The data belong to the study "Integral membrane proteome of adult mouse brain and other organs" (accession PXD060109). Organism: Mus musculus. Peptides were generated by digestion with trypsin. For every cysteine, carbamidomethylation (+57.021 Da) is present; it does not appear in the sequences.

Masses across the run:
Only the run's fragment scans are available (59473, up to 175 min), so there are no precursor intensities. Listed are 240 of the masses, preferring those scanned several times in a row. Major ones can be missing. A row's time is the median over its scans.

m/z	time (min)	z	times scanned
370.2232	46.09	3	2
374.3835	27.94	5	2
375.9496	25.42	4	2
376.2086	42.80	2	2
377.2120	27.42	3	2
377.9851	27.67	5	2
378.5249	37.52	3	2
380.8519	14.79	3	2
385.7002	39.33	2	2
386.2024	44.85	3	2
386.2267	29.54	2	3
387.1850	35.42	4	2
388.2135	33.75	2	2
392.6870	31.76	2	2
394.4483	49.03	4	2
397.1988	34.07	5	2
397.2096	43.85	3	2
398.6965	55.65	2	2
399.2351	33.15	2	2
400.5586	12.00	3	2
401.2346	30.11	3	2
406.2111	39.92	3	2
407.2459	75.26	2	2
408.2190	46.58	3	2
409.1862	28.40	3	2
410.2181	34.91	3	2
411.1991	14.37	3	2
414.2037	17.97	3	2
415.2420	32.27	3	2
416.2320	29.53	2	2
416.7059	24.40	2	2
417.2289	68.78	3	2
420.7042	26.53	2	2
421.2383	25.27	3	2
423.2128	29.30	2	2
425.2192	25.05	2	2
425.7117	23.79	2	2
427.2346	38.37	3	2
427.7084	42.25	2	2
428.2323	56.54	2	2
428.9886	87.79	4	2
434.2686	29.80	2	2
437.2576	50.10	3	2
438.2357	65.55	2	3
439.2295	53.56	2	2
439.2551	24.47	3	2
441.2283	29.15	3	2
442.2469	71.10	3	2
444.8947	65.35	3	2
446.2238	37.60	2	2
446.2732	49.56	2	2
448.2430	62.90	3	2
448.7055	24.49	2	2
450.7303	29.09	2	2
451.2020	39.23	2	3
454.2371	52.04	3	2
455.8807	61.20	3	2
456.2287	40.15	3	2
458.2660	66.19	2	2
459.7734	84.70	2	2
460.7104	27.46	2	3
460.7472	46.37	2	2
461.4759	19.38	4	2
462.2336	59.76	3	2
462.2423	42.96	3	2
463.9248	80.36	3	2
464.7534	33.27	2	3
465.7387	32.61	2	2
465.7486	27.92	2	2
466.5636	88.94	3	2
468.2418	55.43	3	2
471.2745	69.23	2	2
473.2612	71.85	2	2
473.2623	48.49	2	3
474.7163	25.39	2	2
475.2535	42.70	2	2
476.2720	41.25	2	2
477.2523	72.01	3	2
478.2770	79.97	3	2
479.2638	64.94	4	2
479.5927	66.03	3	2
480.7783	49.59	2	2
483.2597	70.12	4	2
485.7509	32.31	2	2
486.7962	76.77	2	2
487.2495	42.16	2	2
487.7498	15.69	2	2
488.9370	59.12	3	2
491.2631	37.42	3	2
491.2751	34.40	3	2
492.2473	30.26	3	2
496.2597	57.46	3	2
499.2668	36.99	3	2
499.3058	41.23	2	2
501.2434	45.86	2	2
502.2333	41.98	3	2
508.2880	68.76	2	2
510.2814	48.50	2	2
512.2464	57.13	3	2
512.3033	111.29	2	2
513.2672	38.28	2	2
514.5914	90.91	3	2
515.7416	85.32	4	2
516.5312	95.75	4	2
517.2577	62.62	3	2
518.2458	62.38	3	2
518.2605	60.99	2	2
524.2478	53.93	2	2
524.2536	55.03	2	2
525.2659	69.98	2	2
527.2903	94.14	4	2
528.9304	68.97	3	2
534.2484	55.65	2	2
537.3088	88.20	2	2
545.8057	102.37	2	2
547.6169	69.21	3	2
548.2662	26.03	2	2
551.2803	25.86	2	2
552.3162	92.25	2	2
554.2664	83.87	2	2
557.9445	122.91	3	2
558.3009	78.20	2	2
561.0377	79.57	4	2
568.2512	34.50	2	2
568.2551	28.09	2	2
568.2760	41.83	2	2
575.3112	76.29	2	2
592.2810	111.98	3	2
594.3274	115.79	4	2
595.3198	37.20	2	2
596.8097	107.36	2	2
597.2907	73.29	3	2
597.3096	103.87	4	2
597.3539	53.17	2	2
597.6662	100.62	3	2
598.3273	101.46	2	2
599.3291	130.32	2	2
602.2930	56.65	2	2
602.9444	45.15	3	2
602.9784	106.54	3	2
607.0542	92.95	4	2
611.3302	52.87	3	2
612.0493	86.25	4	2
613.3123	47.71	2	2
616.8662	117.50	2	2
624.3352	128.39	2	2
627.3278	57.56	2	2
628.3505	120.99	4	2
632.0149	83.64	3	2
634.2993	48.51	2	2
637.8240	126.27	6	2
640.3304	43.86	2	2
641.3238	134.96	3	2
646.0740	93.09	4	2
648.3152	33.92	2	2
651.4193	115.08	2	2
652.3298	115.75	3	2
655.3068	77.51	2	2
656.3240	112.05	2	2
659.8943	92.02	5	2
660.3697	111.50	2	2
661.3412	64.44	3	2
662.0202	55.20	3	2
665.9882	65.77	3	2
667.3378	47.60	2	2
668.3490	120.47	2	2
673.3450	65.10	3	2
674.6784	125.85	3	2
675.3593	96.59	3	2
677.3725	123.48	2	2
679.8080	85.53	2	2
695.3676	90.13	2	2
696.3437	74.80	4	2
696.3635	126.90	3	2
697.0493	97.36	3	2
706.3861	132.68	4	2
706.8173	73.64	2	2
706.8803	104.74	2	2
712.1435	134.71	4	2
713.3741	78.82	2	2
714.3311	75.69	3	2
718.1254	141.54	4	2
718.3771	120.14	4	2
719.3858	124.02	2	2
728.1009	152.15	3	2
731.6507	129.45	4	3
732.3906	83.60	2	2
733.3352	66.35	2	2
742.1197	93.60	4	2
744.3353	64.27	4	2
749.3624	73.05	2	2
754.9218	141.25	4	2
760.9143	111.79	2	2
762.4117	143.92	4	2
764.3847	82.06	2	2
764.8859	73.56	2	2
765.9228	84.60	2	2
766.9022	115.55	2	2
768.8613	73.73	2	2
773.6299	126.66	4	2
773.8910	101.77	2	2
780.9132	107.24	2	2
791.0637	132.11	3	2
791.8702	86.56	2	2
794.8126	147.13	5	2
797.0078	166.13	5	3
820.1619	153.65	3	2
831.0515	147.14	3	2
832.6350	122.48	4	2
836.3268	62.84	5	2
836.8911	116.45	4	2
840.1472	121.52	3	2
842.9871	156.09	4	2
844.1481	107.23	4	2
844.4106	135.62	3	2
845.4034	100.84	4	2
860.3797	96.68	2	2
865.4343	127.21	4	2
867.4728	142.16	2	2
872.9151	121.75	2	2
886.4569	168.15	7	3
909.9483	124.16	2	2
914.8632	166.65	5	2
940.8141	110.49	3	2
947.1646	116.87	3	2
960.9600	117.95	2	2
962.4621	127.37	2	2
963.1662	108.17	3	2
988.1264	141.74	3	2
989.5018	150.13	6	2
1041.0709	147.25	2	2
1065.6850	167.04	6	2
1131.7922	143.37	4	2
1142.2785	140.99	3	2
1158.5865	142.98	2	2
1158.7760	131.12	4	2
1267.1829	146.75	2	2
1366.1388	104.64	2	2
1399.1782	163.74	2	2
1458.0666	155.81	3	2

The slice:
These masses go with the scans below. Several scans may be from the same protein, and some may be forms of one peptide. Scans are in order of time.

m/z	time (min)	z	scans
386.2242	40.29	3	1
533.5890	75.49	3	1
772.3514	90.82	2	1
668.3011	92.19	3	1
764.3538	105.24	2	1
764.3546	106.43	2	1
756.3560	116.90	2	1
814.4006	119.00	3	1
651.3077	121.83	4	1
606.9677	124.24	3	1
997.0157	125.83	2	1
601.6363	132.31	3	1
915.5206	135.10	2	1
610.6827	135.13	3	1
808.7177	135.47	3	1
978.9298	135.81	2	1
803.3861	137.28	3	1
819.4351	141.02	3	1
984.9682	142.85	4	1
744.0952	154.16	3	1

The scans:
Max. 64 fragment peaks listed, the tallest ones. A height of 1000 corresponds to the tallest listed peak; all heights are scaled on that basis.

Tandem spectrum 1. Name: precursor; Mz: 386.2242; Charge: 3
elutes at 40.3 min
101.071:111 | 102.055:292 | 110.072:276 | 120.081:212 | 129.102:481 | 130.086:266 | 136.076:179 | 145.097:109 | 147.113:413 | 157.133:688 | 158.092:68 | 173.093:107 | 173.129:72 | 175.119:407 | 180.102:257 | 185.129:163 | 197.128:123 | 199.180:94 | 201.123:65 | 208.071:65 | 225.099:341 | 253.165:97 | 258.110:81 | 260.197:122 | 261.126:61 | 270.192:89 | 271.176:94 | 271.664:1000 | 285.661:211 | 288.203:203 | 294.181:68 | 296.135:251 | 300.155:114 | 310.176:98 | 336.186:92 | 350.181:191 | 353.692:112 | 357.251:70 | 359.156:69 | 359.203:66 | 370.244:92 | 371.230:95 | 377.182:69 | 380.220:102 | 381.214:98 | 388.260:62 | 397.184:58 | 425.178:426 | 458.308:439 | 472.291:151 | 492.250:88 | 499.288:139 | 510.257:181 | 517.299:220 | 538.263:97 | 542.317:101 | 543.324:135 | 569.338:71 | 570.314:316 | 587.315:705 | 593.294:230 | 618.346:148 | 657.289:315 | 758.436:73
Matched peaks:
175.119	y1
288.203	y2
458.308	y4
294.181	y5^2+
270.192	b2
570.314	b4
285.661	b4^2+
350.181	b5^2+
158.092	y1-NH3
271.176	y2-NH3
370.244	y3-NH3
569.338	y5-H2O
253.165	b2-NH3
542.317	a4
380.220	precursor-H2O^3+
300.155	internal-EAV
102.055	imm E
110.072	imm H
136.076	imm Y
What it could be:
#1 IRYHEAVLR	firm
From: Kynurenine 3-monooxygenase (Kmo, Q91WN4)
Further peaks fit a co-eluting peptide: SHAELTEQIK, 3+, precursor 385.87. Ions: y1 147.113, b2 225.099, y2 260.197, b3 296.135, b4 425.178, y4 517.299, b5 538.263, y5 618.346

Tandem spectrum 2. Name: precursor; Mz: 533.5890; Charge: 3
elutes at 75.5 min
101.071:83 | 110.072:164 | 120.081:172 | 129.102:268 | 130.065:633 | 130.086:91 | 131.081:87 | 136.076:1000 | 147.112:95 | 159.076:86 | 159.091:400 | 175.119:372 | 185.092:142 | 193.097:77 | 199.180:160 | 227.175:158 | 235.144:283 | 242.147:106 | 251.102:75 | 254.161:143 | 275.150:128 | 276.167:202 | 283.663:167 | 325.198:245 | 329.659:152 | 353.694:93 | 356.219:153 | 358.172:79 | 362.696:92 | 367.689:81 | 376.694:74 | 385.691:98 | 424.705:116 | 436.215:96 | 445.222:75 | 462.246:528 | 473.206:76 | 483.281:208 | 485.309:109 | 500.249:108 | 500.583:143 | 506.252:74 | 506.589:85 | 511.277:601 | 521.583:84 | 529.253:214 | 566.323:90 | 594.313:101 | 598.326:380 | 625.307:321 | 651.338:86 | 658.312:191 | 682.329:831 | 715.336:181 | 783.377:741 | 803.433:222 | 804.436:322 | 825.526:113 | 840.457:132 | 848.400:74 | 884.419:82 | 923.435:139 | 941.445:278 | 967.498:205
Matched peaks:
175.119	y1
276.167	y2
462.246	y3
625.307	y4
682.329	y5
783.377	y6
884.419	y7
941.445	y8
254.161	b2
325.198	b3
511.277	b4
658.312	b5
329.659	b5^2+
715.336	b6
358.172	b6^2+
445.222	y3-NH3
923.435	y8-H2O
594.313	b5-CH4SO
651.338	b6-CH4SO
483.281	a4
131.081	internal-GT-CO
159.076	internal-GT
136.076	imm Y
159.091	imm W
What it could be:
#1 RPAWM[Oxidation]GTTGYWTR	firm
From: Kynurenine 3-monooxygenase (Kmo, Q91WN4)

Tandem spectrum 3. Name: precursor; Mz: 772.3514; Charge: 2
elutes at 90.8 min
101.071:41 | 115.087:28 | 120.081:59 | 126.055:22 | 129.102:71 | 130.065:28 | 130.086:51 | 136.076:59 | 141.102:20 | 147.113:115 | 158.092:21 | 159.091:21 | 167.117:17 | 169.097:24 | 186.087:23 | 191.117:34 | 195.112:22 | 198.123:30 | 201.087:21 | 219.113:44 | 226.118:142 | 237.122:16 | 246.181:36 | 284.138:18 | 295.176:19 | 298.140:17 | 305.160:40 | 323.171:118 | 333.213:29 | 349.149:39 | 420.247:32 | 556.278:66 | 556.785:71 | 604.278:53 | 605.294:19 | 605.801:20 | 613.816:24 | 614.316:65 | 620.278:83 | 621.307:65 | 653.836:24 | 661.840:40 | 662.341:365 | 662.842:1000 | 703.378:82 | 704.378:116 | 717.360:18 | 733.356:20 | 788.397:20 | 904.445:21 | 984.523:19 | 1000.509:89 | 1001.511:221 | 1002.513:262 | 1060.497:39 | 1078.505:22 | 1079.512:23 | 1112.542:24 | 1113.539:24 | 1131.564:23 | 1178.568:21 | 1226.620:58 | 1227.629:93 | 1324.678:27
Matched peaks:
147.113	y1
604.278	y5
717.360	y6
788.397	y7
186.087	b2
349.149	b3
129.102	y1-H2O
130.086	y1-NH3
984.523	y9-CH4SO
158.092	a2
136.076	imm Y
What it could be:
#1 NAYM[Oxidation]M[Oxidation]IALPNMDK	good
From: Kynurenine 3-monooxygenase (Kmo, Q91WN4)

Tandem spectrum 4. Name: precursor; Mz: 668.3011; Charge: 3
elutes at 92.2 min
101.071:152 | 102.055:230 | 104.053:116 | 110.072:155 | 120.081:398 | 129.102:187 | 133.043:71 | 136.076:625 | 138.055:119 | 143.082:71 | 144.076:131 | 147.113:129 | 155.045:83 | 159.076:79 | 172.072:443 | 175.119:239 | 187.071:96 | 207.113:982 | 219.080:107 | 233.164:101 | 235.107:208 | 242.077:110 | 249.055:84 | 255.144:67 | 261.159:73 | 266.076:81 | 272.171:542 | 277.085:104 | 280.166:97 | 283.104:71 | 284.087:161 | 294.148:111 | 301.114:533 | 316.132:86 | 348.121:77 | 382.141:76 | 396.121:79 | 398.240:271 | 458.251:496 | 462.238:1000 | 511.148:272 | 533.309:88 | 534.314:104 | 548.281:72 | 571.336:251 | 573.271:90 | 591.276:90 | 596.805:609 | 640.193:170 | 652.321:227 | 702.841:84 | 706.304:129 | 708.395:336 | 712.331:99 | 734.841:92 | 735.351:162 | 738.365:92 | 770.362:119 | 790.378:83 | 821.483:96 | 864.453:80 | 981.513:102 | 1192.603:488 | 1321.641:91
Matched peaks:
175.119	y1
272.171	y2
458.251	y3
571.336	y4
708.395	y5
821.483	y6
981.513	y7
548.281	y8^2+
1192.603	y9
596.805	y9^2+
1321.641	y10
734.841	y11^2+
770.362	y12^2+
172.072	b2
301.114	b3
255.144	y2-NH3
652.321	y10-H2O^2+
702.841	y11-CH4SO^2+
738.365	y12-CH4SO^2+
155.045	b2-NH3
283.104	b3-H2O
284.087	b3-NH3
144.076	a2
159.076	internal-GE-CO
187.071	internal-GE
207.113	internal-YA-CO
219.080	internal-AM[Oxidation]
235.107	internal-YA
277.085	internal-M[Oxidation]E
348.121	internal-AM[Oxidation]E
382.141	internal-YAM[Oxidation]
102.055	imm E
104.053	imm M
110.072	imm H
133.043	imm C(cam)
136.076	imm Y
What it could be:
#1 NGEYAM[Oxidation]EPNCLHIWPR	firm
From: Kynurenine 3-monooxygenase (Kmo, Q91WN4)

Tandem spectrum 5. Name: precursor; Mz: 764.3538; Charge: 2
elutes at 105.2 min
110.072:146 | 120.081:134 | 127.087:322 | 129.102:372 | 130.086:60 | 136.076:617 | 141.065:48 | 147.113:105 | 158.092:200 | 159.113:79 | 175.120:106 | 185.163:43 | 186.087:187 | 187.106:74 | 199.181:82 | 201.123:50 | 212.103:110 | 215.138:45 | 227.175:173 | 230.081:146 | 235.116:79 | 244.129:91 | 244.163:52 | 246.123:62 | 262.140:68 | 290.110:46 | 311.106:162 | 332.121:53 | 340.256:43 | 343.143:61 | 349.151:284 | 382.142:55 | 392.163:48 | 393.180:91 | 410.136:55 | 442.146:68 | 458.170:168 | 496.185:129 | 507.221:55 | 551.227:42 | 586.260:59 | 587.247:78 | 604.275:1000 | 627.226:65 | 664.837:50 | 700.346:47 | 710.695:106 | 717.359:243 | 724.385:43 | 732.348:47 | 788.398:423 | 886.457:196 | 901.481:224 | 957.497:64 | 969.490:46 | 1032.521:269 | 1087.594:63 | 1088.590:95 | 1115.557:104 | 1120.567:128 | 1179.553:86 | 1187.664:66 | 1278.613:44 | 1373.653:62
Relative to scan 3, the neutral mass is about 16.00 Da lighter. Shared peaks include that scan's b2, b3, y1, y5, y6 and y7.
Matched peaks:
147.113	y1
262.140	y2
393.180	y3
507.221	y4
604.275	y5
717.359	y6
788.398	y7
901.481	y8
1032.521	y9
1179.553	y10
186.087	b2
349.151	b3
496.185	b4
627.226	b5
129.102	y1-H2O
130.086	y1-NH3
244.129	y2-H2O
586.260	y5-H2O
587.247	y5-NH3
1115.557	y10-CH4SO
1278.613	y11-CH4SO
332.121	b3-NH3
158.092	a2
212.103	internal-PN
311.106	internal-YM[Oxidation]
343.143	internal-PNM
382.142	internal-AYM[Oxidation]
442.146	internal-YM[Oxidation]M
458.170	internal-PNMD
136.076	imm Y
What it could be:
#1 NAYM[Oxidation]MIALPNMDK	firm
From: Kynurenine 3-monooxygenase (Kmo, Q91WN4)

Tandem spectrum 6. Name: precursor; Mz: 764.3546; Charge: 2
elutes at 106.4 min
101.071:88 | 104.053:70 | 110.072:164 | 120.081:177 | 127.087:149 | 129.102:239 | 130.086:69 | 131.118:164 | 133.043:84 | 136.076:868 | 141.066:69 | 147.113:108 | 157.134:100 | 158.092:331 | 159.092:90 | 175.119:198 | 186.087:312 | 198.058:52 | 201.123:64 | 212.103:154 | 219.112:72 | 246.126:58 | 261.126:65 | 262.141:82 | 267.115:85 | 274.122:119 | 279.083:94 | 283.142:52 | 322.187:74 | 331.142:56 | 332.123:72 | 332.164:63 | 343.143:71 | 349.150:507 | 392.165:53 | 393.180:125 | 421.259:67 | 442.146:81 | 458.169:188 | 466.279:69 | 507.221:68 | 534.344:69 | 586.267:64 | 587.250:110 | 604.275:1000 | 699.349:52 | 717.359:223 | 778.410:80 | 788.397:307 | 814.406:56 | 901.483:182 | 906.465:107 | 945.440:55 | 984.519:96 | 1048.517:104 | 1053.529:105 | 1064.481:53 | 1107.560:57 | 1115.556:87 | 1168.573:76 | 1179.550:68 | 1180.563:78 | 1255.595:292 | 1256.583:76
Same precursor as scan 5. A modification may sit on another residue here, which would move the fragments between the two sites. The peaks in common include that scan's y2, y3, y4, y5, y6, y7, y8 and y10.
Matched peaks:
147.113	y1
262.141	y2
393.180	y3
507.221	y4
604.275	y5
717.359	y6
788.397	y7
901.483	y8
1048.517	y9
1179.550	y10
186.087	b2
349.150	b3
129.102	y1-H2O
130.086	y1-NH3
586.267	y5-H2O
587.250	y5-NH3
699.349	y6-H2O
984.519	y9-CH4SO
1115.556	y10-CH4SO
331.142	b3-H2O
332.123	b3-NH3
158.092	a2
212.103	internal-PN
261.126	internal-M[Oxidation]I
279.083	internal-MM[Oxidation]
332.164	internal-M[Oxidation]IA
343.143	internal-PNM
392.165	internal-MM[Oxidation]I
442.146	internal-YMM[Oxidation]
458.169	internal-PNMD
104.053	imm M
136.076	imm Y
1180.563	y10 M+1
What it could be:
#1 NAYMM[Oxidation]IALPNMDK	firm
From: Kynurenine 3-monooxygenase (Kmo, Q91WN4)

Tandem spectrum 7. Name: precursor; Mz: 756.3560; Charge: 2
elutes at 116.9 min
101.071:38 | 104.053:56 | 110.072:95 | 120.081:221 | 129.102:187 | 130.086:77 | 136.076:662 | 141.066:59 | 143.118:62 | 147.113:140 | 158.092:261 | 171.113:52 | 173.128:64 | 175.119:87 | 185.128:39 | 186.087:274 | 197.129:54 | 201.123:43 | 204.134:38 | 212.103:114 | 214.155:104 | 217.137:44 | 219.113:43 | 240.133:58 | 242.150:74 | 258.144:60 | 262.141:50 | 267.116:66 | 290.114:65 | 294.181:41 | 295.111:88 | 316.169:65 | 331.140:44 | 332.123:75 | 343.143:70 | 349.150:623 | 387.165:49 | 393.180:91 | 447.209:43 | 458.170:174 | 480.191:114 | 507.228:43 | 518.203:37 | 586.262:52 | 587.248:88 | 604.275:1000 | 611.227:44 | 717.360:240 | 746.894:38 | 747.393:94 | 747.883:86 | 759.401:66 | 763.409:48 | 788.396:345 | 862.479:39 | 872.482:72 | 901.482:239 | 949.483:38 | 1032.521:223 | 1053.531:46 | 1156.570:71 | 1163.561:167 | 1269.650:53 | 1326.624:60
Compared with scan 5, the neutral mass is about 16.00 Da lighter. The peaks in common include that scan's y2, y3, y4, y5, y6, y7, y8 and y9. Moved by the same mass: that scan's b4 to 480.191, b5 to 611.227, y10 to 1163.561.
Matched peaks:
147.113	y1
262.141	y2
393.180	y3
507.228	y4
604.275	y5
717.360	y6
788.396	y7
901.482	y8
1032.521	y9
1163.561	y10
1326.624	y11
186.087	b2
349.150	b3
480.191	b4
611.227	b5
129.102	y1-H2O
130.086	y1-NH3
586.262	y5-H2O
587.248	y5-NH3
331.140	b3-H2O
332.123	b3-NH3
158.092	a2
185.128	internal-IA
212.103	internal-PN
267.116	internal-YM-CO
295.111	internal-YM
316.169	internal-MIA
343.143	internal-PNM
447.209	internal-MMIA
458.170	internal-PNMD
104.053	imm M
136.076	imm Y
What it could be:
#1 NAYMMIALPNMDK	firm
From: Kynurenine 3-monooxygenase (Kmo, Q91WN4)

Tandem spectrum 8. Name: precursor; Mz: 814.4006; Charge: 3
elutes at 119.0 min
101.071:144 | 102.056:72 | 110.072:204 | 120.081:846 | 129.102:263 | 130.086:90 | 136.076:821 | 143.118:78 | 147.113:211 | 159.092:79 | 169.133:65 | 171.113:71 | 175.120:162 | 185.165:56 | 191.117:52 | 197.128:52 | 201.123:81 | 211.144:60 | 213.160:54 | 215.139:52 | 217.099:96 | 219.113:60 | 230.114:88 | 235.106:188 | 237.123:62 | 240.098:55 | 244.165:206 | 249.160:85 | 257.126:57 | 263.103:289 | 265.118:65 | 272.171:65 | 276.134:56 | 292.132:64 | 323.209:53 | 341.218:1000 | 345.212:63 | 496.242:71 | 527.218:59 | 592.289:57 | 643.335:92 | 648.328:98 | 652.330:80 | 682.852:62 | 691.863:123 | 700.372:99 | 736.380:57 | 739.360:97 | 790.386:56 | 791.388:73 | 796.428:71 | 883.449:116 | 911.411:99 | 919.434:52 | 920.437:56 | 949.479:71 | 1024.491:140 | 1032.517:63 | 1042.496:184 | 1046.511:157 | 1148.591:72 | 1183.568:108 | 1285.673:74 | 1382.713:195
Matched peaks:
147.113	y1
244.165	y2
341.218	y3
171.113	y3^2+
1148.591	y10
643.335	y11^2+
1382.713	y12
691.863	y12^2+
263.103	b2
527.218	b4
129.102	y1-H2O
130.086	y1-NH3
323.209	y3-H2O
682.852	y12-H2O^2+
949.479	y16-NH3^2+
235.106	a2
197.128	internal-LT-H2O
211.144	internal-IP
215.139	internal-LT
230.114	internal-TQ
237.123	internal-YT-CO
257.126	internal-QQ
265.118	internal-YT
292.132	internal-QY
101.071	imm Q
102.056	imm E
110.072	imm H
120.081	imm F
136.076	imm Y
What it could be:
#1 FDYTQQYIPHGYMELTIPPK	good
From: Kynurenine 3-monooxygenase (Kmo, Q91WN4)

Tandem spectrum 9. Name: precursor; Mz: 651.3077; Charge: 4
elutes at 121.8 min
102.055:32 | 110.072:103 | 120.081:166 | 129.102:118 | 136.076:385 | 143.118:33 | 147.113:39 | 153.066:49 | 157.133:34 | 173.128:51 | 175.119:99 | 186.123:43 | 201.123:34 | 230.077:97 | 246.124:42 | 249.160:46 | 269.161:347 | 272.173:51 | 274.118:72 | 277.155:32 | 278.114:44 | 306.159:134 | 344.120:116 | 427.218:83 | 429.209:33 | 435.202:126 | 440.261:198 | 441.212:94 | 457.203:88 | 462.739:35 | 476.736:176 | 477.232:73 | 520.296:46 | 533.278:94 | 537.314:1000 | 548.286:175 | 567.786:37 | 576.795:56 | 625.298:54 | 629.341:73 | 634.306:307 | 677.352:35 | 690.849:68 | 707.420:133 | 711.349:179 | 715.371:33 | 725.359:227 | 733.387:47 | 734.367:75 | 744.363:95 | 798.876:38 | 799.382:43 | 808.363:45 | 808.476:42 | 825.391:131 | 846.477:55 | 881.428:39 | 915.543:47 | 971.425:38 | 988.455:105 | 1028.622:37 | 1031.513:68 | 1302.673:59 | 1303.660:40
Matched peaks:
175.119	y1
306.159	y2
435.202	y3
548.286	y4
711.349	y5
825.391	y6
988.455	y7
629.341	b5
744.363	b6
881.428	b7
441.212	b7^2+
476.736	b8^2+
533.278	b9^2+
576.795	b10^2+
634.306	b11^2+
690.849	b12^2+
734.367	b13^2+
808.363	y6-NH3
971.425	y7-NH3
567.786	b10-H2O^2+
625.298	b11-H2O^2+
725.359	b13-H2O^2+
798.876	b14-H2O^2+
173.128	internal-IS-CO
201.123	internal-IS
249.160	internal-YI-CO
277.155	internal-YI
278.114	internal-YN
102.055	imm E
110.072	imm H
120.081	imm F
136.076	imm Y
799.382	b14-H2O^2+ M+1
What it could be:
#1 FRIPDDHAISDLSM[Oxidation]YNYIEMR	firm
From: Kynurenine 3-monooxygenase (Kmo, Q91WN4)

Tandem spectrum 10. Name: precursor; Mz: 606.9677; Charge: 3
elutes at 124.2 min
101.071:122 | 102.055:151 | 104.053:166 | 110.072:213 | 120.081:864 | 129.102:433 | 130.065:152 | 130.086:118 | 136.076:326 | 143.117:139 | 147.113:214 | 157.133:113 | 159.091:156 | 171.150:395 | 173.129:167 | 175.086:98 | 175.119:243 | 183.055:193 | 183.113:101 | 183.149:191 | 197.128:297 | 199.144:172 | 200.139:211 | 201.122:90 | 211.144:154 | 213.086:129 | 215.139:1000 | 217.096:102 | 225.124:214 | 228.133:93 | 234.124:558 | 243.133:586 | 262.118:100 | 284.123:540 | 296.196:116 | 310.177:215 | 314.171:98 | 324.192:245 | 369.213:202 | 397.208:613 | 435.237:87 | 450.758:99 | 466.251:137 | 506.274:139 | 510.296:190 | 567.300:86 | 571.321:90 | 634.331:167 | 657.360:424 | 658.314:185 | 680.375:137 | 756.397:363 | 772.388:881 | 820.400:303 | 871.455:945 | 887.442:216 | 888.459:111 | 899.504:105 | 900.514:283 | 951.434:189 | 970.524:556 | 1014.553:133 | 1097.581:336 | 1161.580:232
Matched peaks:
175.119	y1
435.237	y3
506.274	y4
634.331	y5
820.400	y7
951.434	y8
1161.580	y10
262.118	b2
658.314	b6
756.397	y7-CH4SO
887.442	y8-CH4SO
1097.581	y10-CH4SO
234.124	a2
101.071	imm Q
102.055	imm E
104.053	imm M
120.081	imm F
What it could be:
#1 NFPDAIPLMGEQALM[Oxidation]R	firm
From: Kynurenine 3-monooxygenase (Kmo, Q91WN4)
Further peaks fit a co-eluting peptide: ELVVDFLSYK, 2+, precursor 606.83. Ions: y1 147.113, b2 243.133, y2 310.177, y3 397.208, y5 657.360, y6 772.388, y7 871.455, y8 970.524

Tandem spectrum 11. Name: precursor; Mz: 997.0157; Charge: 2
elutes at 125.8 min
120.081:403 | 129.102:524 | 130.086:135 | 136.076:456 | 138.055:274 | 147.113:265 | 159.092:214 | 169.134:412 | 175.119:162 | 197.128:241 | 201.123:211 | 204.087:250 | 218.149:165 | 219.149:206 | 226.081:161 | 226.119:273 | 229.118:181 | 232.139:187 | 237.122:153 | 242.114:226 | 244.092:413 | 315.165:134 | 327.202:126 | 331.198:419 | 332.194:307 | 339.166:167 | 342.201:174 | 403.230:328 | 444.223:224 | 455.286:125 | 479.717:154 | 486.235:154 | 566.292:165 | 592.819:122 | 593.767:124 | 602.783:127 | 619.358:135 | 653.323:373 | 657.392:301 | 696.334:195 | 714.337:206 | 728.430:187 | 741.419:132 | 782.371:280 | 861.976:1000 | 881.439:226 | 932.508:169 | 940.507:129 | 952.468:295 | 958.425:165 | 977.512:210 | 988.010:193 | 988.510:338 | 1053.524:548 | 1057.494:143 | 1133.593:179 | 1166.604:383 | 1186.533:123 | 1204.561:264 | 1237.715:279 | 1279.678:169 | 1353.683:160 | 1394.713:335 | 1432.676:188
Matched peaks:
147.113	y1
218.149	y2
332.194	y3
403.230	y4
566.292	y5
653.323	y6
782.371	y7
881.439	y8
952.468	y9
1053.524	y10
1166.604	y11
1279.678	y12
1394.713	y13
932.508	y17^2+
244.092	b2
714.337	b6
940.507	b8
129.102	y1-H2O
130.086	y1-NH3
201.123	y2-NH3
315.165	y3-NH3
226.081	b2-H2O
339.166	b3-H2O
696.334	b6-H2O
988.010	precursor-H2O^2+
988.510	precursor-NH3^2+
229.118	internal-DL
342.201	internal-DLL
136.076	imm Y
What it could be:
#1 ENLNKDLLTAVESYANAK	firm
From: Kynurenine 3-monooxygenase (Kmo, Q91WN4)

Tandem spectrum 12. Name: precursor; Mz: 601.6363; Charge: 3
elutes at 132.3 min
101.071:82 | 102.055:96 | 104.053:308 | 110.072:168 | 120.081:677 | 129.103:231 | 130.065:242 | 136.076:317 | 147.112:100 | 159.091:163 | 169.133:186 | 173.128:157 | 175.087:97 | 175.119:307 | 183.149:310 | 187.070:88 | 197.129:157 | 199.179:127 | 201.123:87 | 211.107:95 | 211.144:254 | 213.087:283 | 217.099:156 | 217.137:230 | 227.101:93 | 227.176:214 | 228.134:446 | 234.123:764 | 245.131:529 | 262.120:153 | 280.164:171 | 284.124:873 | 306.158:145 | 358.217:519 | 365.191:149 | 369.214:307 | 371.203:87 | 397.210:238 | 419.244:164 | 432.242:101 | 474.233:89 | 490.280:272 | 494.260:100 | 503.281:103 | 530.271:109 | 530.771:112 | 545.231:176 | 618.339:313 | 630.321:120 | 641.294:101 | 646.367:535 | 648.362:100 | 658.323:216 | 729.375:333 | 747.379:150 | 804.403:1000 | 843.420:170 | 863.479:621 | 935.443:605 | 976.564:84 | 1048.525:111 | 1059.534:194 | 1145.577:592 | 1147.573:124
Compared with scan 10, the neutral mass is about 15.99 Da lighter. Shared peaks include that scan's b2, b6 and y1. Shifted by that mass: scan 10's y3 to 419.244, y4 to 490.280, y5 to 618.339, y7 to 804.403, y8 to 935.443.
Matched peaks:
175.119	y1
306.158	y2
419.244	y3
490.280	y4
618.339	y5
747.379	y6
804.403	y7
935.443	y8
1048.525	y9
1145.577	y10
262.120	b2
545.231	b5
658.323	b6
729.375	y6-H2O
365.191	y6-H2O^2+
641.294	b6-NH3
234.123	a2
630.321	a6
183.149	internal-IP-CO
187.070	internal-DA
211.144	internal-IP
213.087	internal-PD
217.137	internal-LM-CO
245.131	internal-LM
284.124	internal-PDA
397.210	internal-PDAI
494.260	internal-PDAIP
101.071	imm Q
102.055	imm E
104.053	imm M
120.081	imm F
What it could be:
#1 NFPDAIPLMGEQALMR	firm
From: Kynurenine 3-monooxygenase (Kmo, Q91WN4)

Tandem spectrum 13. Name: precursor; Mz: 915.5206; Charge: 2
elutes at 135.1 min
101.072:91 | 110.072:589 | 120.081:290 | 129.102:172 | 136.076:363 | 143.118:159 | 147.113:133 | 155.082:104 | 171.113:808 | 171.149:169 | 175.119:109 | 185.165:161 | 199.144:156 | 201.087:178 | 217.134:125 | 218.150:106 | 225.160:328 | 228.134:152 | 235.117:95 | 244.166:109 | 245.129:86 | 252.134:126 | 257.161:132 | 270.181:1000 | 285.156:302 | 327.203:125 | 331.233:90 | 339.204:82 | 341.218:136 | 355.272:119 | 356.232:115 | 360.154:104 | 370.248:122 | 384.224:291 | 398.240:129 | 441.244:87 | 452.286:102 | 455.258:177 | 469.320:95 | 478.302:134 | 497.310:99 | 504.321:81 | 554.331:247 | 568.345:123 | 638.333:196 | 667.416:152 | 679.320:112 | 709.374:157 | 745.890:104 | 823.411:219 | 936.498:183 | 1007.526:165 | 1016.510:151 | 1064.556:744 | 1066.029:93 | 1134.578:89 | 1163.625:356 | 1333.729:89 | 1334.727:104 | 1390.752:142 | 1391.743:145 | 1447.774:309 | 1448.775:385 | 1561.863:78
Matched peaks:
147.113	y1
218.150	y2
331.233	y3
478.302	y4
638.333	y5
709.374	y6
823.411	y7
936.498	y8
1007.526	y9
1064.556	y10
1163.625	y11
1333.729	y13
1390.752	y14
1447.774	y15
171.113	b2
270.181	b3
497.310	b6
554.331	b7
667.416	b8
129.102	y1-H2O
1334.727	b15-H2O
143.118	a2
228.134	internal-LN
285.156	internal-IGGG
327.203	internal-VIGG
341.218	internal-AVIG
120.081	imm F
1391.743	y14 M+1
1448.775	y15 M+1
What it could be:
#1 VAVIGGGLVGALNACFLAK	firm
From: Kynurenine 3-monooxygenase (Kmo, Q91WN4)

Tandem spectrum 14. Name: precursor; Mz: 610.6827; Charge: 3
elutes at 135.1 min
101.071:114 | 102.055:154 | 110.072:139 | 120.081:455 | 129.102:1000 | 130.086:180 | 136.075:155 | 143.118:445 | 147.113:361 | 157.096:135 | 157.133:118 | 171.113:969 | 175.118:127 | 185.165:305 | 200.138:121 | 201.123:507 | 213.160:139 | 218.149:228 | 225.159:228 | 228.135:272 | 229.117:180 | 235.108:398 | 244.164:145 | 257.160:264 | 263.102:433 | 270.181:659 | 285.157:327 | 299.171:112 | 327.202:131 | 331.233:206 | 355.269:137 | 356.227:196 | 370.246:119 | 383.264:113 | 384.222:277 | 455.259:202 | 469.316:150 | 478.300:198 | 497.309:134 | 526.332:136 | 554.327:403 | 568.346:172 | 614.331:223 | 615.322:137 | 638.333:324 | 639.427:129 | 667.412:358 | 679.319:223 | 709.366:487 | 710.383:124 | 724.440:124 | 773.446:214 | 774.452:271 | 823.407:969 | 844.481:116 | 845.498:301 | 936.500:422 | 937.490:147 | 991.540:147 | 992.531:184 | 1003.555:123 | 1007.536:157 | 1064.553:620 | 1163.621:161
The same neutral mass as scan 13, in a different charge state and at about the same time. Recurring here: that scan's y4, y5, y6, y7, y8, y9, y10 and y11.
Matched peaks:
147.113	y1
218.149	y2
331.233	y3
478.300	y4
638.333	y5
709.366	y6
823.407	y7
936.500	y8
1007.536	y9
1064.553	y10
1163.621	y11
171.113	b2
270.181	b3
383.264	b4
497.309	b6
554.327	b7
667.412	b8
129.102	y1-H2O
130.086	y1-NH3
200.138	y2-H2O
201.123	y2-NH3
143.118	a2
355.269	a4
526.332	a7
157.096	internal-VG
185.165	internal-VI-CO
213.160	internal-VI
228.135	internal-LN
285.157	internal-IGGG
299.171	internal-ALN
327.202	internal-VIGG
120.081	imm F
What it could be:
#1 VAVIGGGLVGALNACFLAK	firm
From: Kynurenine 3-monooxygenase (Kmo, Q91WN4)

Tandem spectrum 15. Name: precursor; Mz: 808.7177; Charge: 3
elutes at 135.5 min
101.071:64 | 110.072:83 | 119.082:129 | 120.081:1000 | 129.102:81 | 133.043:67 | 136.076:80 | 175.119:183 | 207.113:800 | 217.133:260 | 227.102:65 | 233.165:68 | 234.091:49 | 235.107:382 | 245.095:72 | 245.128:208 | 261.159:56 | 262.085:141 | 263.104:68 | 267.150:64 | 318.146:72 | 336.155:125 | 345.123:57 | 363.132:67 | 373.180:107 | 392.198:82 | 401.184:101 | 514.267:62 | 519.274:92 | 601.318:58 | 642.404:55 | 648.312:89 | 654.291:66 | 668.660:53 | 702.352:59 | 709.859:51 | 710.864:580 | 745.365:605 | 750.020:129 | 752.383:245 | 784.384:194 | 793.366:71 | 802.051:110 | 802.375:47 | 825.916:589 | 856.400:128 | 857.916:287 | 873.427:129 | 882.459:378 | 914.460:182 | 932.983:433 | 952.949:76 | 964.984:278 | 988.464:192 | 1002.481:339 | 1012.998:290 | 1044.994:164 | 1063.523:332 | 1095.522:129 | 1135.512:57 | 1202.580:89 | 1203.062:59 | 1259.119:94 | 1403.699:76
Matched peaks:
175.119	y1
642.404	y5
710.864	y11^2+
784.384	y12^2+
857.916	y13^2+
914.460	y14^2+
964.984	y15^2+
1044.994	y16^2+
1095.522	y17^2+
235.107	b2
336.155	b3
1403.699	y11-NH3
702.352	y11-NH3^2+
752.383	y12-CH4SO^2+
825.916	y13-CH4SO^2+
882.459	y14-CH4SO^2+
932.983	y15-CH4SO^2+
1012.998	y16-CH4SO^2+
1063.523	y17-CH4SO^2+
318.146	b3-H2O
207.113	a2
217.133	internal-PF-CO
233.165	internal-LF-CO
234.091	internal-TC-CO
245.095	internal-M[Oxidation]P
245.128	internal-PF
261.159	internal-LF
262.085	internal-TC
345.123	internal-TCT-H2O
363.132	internal-TCT
120.081	imm F
133.043	imm C(cam)
What it could be:
#1 SFTCTLFM[Oxidation]PFEEFERLPTR	firm
From: Kynurenine 3-monooxygenase (Kmo, Q91WN4)

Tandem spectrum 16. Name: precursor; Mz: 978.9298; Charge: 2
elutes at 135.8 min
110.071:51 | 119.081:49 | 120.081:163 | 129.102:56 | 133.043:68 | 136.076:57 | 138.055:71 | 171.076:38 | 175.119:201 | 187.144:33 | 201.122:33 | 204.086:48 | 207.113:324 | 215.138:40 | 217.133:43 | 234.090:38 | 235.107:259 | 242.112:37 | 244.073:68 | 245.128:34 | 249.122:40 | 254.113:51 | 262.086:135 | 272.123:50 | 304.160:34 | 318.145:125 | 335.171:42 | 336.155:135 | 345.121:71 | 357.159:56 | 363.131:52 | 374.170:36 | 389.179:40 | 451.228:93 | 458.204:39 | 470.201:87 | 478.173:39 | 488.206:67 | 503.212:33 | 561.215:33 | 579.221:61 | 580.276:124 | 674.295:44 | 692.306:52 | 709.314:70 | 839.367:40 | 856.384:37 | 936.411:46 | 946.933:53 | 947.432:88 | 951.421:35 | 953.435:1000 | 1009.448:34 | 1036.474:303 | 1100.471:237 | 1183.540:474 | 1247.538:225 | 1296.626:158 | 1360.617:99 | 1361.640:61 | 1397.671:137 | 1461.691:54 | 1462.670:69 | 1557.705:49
Relative to scan 15, this peptide measures about 467.29 Da lighter. Shared peaks include that scan's b2, b3 and y1.
Matched peaks:
175.119	y1
304.160	y2
451.228	y3
580.276	y4
709.314	y5
856.384	y6
953.435	y7
1100.471	y8
1247.538	y9
1360.617	y10
235.107	b2
336.155	b3
936.411	y7-NH3
1036.474	y8-CH4SO
1183.540	y9-CH4SO
1296.626	y10-CH4SO
1397.671	y11-CH4SO
1557.705	y12-CH4SO
318.145	b3-H2O
478.173	b4-H2O
579.221	b5-H2O
692.306	b6-H2O
839.367	b7-H2O
207.113	a2
946.933	precursor-CH4SO^2+
187.144	internal-TL-CO
215.138	internal-TL
217.133	internal-PF-CO
234.090	internal-TC-CO
244.073	internal-TC-H2O
245.128	internal-PF
249.122	internal-FT
262.086	internal-TC
345.121	internal-TCT-H2O
363.131	internal-TCT
374.170	internal-PFE
503.212	internal-PFEE
120.081	imm F
133.043	imm C(cam)
947.432	precursor-CH4SO^2+ M+1
What it could be:
#1 SFTCTLFM[Oxidation]PFEEFER	firm
From: Kynurenine 3-monooxygenase (Kmo, Q91WN4)

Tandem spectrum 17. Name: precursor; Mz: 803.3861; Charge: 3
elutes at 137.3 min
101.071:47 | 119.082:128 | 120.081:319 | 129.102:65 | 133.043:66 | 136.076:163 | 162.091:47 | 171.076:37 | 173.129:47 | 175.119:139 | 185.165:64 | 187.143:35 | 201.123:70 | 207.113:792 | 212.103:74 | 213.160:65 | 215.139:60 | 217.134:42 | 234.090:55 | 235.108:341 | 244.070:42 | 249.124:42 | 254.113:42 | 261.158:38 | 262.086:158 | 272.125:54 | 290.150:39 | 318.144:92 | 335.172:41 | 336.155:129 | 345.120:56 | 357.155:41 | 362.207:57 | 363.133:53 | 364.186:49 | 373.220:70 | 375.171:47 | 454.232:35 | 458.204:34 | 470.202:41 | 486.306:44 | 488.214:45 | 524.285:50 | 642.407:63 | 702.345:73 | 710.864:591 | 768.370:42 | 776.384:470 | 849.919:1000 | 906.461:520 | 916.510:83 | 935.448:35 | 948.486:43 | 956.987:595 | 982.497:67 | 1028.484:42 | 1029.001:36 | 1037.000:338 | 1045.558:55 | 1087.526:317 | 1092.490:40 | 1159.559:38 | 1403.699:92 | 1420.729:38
Relative to scan 15, the neutral mass is about 15.99 Da lighter. Shared peaks include scan 15's b2, b3, y1, y5 and y11^2+. Shifted by that mass, divided by the ion's charge: that scan's y12^2+ to 776.384, y13^2+ to 849.919, y14^2+ to 906.461, y15^2+ to 956.987, y16^2+ to 1037.000.
Matched peaks:
175.119	y1
373.220	y3
486.306	y4
642.407	y5
524.285	y8^2+
1420.729	y11
710.864	y11^2+
776.384	y12^2+
849.919	y13^2+
906.461	y14^2+
956.987	y15^2+
1037.000	y16^2+
1087.526	y17^2+
235.108	b2
336.155	b3
1403.699	y11-NH3
702.345	y11-NH3^2+
948.486	y15-NH3^2+
1028.484	y16-NH3^2+
318.144	b3-H2O
207.113	a2
187.143	internal-TL-CO
215.139	internal-TL
234.090	internal-TC-CO
249.124	internal-FT
261.158	internal-LF
262.086	internal-TC
362.207	internal-TLF
363.133	internal-TCT
375.171	internal-CTL
120.081	imm F
133.043	imm C(cam)
What it could be:
#1 SFTCTLFMPFEEFERLPTR	firm
From: Kynurenine 3-monooxygenase (Kmo, Q91WN4)

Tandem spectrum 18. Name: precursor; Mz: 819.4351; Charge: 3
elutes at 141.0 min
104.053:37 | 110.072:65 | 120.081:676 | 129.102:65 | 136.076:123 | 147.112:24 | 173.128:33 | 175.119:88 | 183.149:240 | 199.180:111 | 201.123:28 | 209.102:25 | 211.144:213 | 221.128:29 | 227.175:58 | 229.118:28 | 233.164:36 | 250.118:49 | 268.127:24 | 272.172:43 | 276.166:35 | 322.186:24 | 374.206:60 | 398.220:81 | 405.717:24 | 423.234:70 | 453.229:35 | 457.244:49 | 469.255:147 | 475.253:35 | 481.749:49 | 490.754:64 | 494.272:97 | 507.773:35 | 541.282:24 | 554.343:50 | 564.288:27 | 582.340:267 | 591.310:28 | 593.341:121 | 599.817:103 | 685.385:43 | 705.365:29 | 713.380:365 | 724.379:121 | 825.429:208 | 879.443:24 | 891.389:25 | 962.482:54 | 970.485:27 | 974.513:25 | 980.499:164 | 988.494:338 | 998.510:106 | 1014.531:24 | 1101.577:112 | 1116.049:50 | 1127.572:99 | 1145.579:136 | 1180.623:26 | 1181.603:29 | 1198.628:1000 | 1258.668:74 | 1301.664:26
Matched peaks:
175.119	y1
276.166	y2
423.234	y3
494.272	y4
593.341	y5
724.379	y6
825.429	y7
988.494	y8
1101.577	y9
1198.628	y10
599.817	y10^2+
398.220	b3
469.255	b4
582.340	b5
713.380	b6
405.717	b7^2+
998.510	b9
1145.579	b10
1258.668	b11
970.485	y8-H2O
1180.623	y10-H2O
1181.603	y10-NH3
591.310	y10-NH3^2+
980.499	b9-H2O
490.754	b9-H2O^2+
1127.572	b10-H2O
564.288	b10-H2O^2+
233.164	a2
554.343	a5
685.385	a6
183.149	internal-IP-CO
209.102	internal-HA
211.144	internal-IP
322.186	internal-LHA
374.206	internal-PLY
453.229	internal-HAIM
475.253	internal-PLYT
705.365	internal-PLYTMV
104.053	imm M
110.072	imm H
120.081	imm F
136.076	imm Y
What it could be:
#1 FLHAIMPSTFIPLYTMVAFTR	firm
From: Kynurenine 3-monooxygenase (Kmo, Q91WN4)

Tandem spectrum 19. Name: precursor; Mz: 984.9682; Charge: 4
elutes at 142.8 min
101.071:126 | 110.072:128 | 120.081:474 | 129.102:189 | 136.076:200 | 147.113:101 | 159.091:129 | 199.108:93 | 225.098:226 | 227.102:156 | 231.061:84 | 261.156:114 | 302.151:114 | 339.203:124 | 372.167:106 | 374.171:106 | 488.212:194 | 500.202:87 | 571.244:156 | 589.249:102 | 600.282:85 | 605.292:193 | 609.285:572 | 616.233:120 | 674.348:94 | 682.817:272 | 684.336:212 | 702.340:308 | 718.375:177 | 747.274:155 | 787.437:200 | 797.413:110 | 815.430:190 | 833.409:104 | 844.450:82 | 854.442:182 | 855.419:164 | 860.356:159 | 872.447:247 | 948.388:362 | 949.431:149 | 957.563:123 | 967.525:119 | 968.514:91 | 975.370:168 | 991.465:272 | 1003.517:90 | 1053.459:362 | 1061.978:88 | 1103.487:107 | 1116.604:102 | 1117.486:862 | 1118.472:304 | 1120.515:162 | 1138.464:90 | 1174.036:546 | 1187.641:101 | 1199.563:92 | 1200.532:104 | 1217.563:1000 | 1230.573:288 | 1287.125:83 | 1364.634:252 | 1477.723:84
Matched peaks:
147.113	y1
261.156	y2
605.292	y5
718.375	y6
833.409	y7
991.465	y9
1120.515	y10
1217.563	y11
609.285	y11^2+
1364.634	y12
682.817	y12^2+
1477.723	y13
225.098	b2
372.167	b3
616.233	b5
747.274	b6
860.356	b7
975.370	b8
1138.464	b9
948.388	b15^2+
1053.459	b17^2+
1117.486	b18^2+
1174.036	b19^2+
1230.573	b20^2+
1287.125	b21^2+
129.102	y1-H2O
1103.487	y10-NH3
1199.563	y11-H2O
1200.532	y11-NH3
600.282	y11-H2O^2+
199.108	internal-EP-CO
227.102	internal-EP
339.203	internal-PLQ
374.171	internal-FPE
500.202	internal-PEGTD
101.071	imm Q
110.072	imm H
120.081	imm F
136.076	imm Y
What it could be:
#1 SHFEDMIDYFCAIHEPLQLLIFPEGTDLTENNK	firm
From: Lysocardiolipin acyltransferase 1 (Lclat1, Q3UN02)

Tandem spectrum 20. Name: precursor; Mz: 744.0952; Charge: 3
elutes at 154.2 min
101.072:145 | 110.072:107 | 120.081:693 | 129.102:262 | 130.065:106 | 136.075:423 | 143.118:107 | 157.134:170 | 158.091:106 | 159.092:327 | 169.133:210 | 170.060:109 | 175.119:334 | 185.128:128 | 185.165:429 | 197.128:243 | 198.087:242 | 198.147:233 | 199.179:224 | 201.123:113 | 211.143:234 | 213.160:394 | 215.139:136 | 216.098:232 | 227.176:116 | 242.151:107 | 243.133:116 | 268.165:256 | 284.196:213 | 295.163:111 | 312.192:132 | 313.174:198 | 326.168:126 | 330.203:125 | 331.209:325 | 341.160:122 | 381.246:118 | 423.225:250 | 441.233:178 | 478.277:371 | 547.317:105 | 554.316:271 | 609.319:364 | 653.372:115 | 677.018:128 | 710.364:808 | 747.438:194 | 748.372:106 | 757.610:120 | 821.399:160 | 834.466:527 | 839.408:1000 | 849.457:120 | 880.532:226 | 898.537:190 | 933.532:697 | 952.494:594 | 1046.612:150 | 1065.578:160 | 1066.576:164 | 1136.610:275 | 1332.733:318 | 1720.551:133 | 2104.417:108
Matched peaks:
175.119	y1
331.209	y3
478.277	y4
609.319	y5
710.364	y6
839.408	y7
952.494	y8
1065.578	y9
1136.610	y10
1332.733	y12
213.160	b2
284.196	b3
898.537	b8
158.091	y1-NH3
821.399	y7-H2O
880.532	b8-H2O
185.165	a2
157.134	internal-AL-CO
169.133	internal-PV-CO
185.128	internal-AL
197.128	internal-PV
199.179	internal-LL-CO
211.143	internal-LP
215.139	internal-LT
227.176	internal-LL
243.133	internal-LE
268.165	internal-PVA
312.192	internal-TLP
120.081	imm F
159.092	imm W
1066.576	y9 M+1
What it could be:
#1 LVATWLTLPVALLETMFGVR	firm
From: Lysocardiolipin acyltransferase 1 (Lclat1, Q3UN02)

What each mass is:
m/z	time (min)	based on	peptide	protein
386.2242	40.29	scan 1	IRYHEAVLR	Kmo
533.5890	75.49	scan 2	RPAWM[Oxidation]GTTGYWTR	Kmo
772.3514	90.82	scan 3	NAYM[Oxidation]M[Oxidation]IALPNMDK	Kmo
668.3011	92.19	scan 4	NGEYAM[Oxidation]EPNCLHIWPR	Kmo
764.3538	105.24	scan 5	NAYM[Oxidation]MIALPNMDK	Kmo
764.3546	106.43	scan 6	NAYMM[Oxidation]IALPNMDK	Kmo
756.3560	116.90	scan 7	NAYMMIALPNMDK	Kmo
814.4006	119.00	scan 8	FDYTQQYIPHGYMELTIPPK	Kmo
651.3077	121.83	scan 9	FRIPDDHAISDLSM[Oxidation]YNYIEMR	Kmo
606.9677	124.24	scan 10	NFPDAIPLMGEQALM[Oxidation]R	Kmo
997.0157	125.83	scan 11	ENLNKDLLTAVESYANAK	Kmo
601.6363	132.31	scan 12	NFPDAIPLMGEQALMR	Kmo
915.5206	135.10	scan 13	VAVIGGGLVGALNACFLAK	Kmo
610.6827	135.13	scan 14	VAVIGGGLVGALNACFLAK	Kmo
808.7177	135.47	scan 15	SFTCTLFM[Oxidation]PFEEFERLPTR	Kmo
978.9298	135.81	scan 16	SFTCTLFM[Oxidation]PFEEFER	Kmo
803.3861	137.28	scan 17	SFTCTLFMPFEEFERLPTR	Kmo
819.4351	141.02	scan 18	FLHAIMPSTFIPLYTMVAFTR	Kmo
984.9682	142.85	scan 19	SHFEDMIDYFCAIHEPLQLLIFPEGTDLTENNK	Lclat1
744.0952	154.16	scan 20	LVATWLTLPVALLETMFGVR	Lclat1

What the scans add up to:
- Scans 1, 2, 3, 4, 5, 6, 7, 8, 9, 10, 11, 12, 13, 14, 15, 16, 17 and 18: 12 peptides of Kynurenine 3-monooxygenase (Kmo, Q91WN4). These scans cover residues 11-29, 112-129, 183-250, 260-275, 348-368, 385-414 and 455-467 of its 479 residues.
- Scans 19 and 20: 2 peptides of Lysocardiolipin acyltransferase 1 (Lclat1, Q3UN02). These scans cover residues 46-65 and 142-174 of its 376 residues.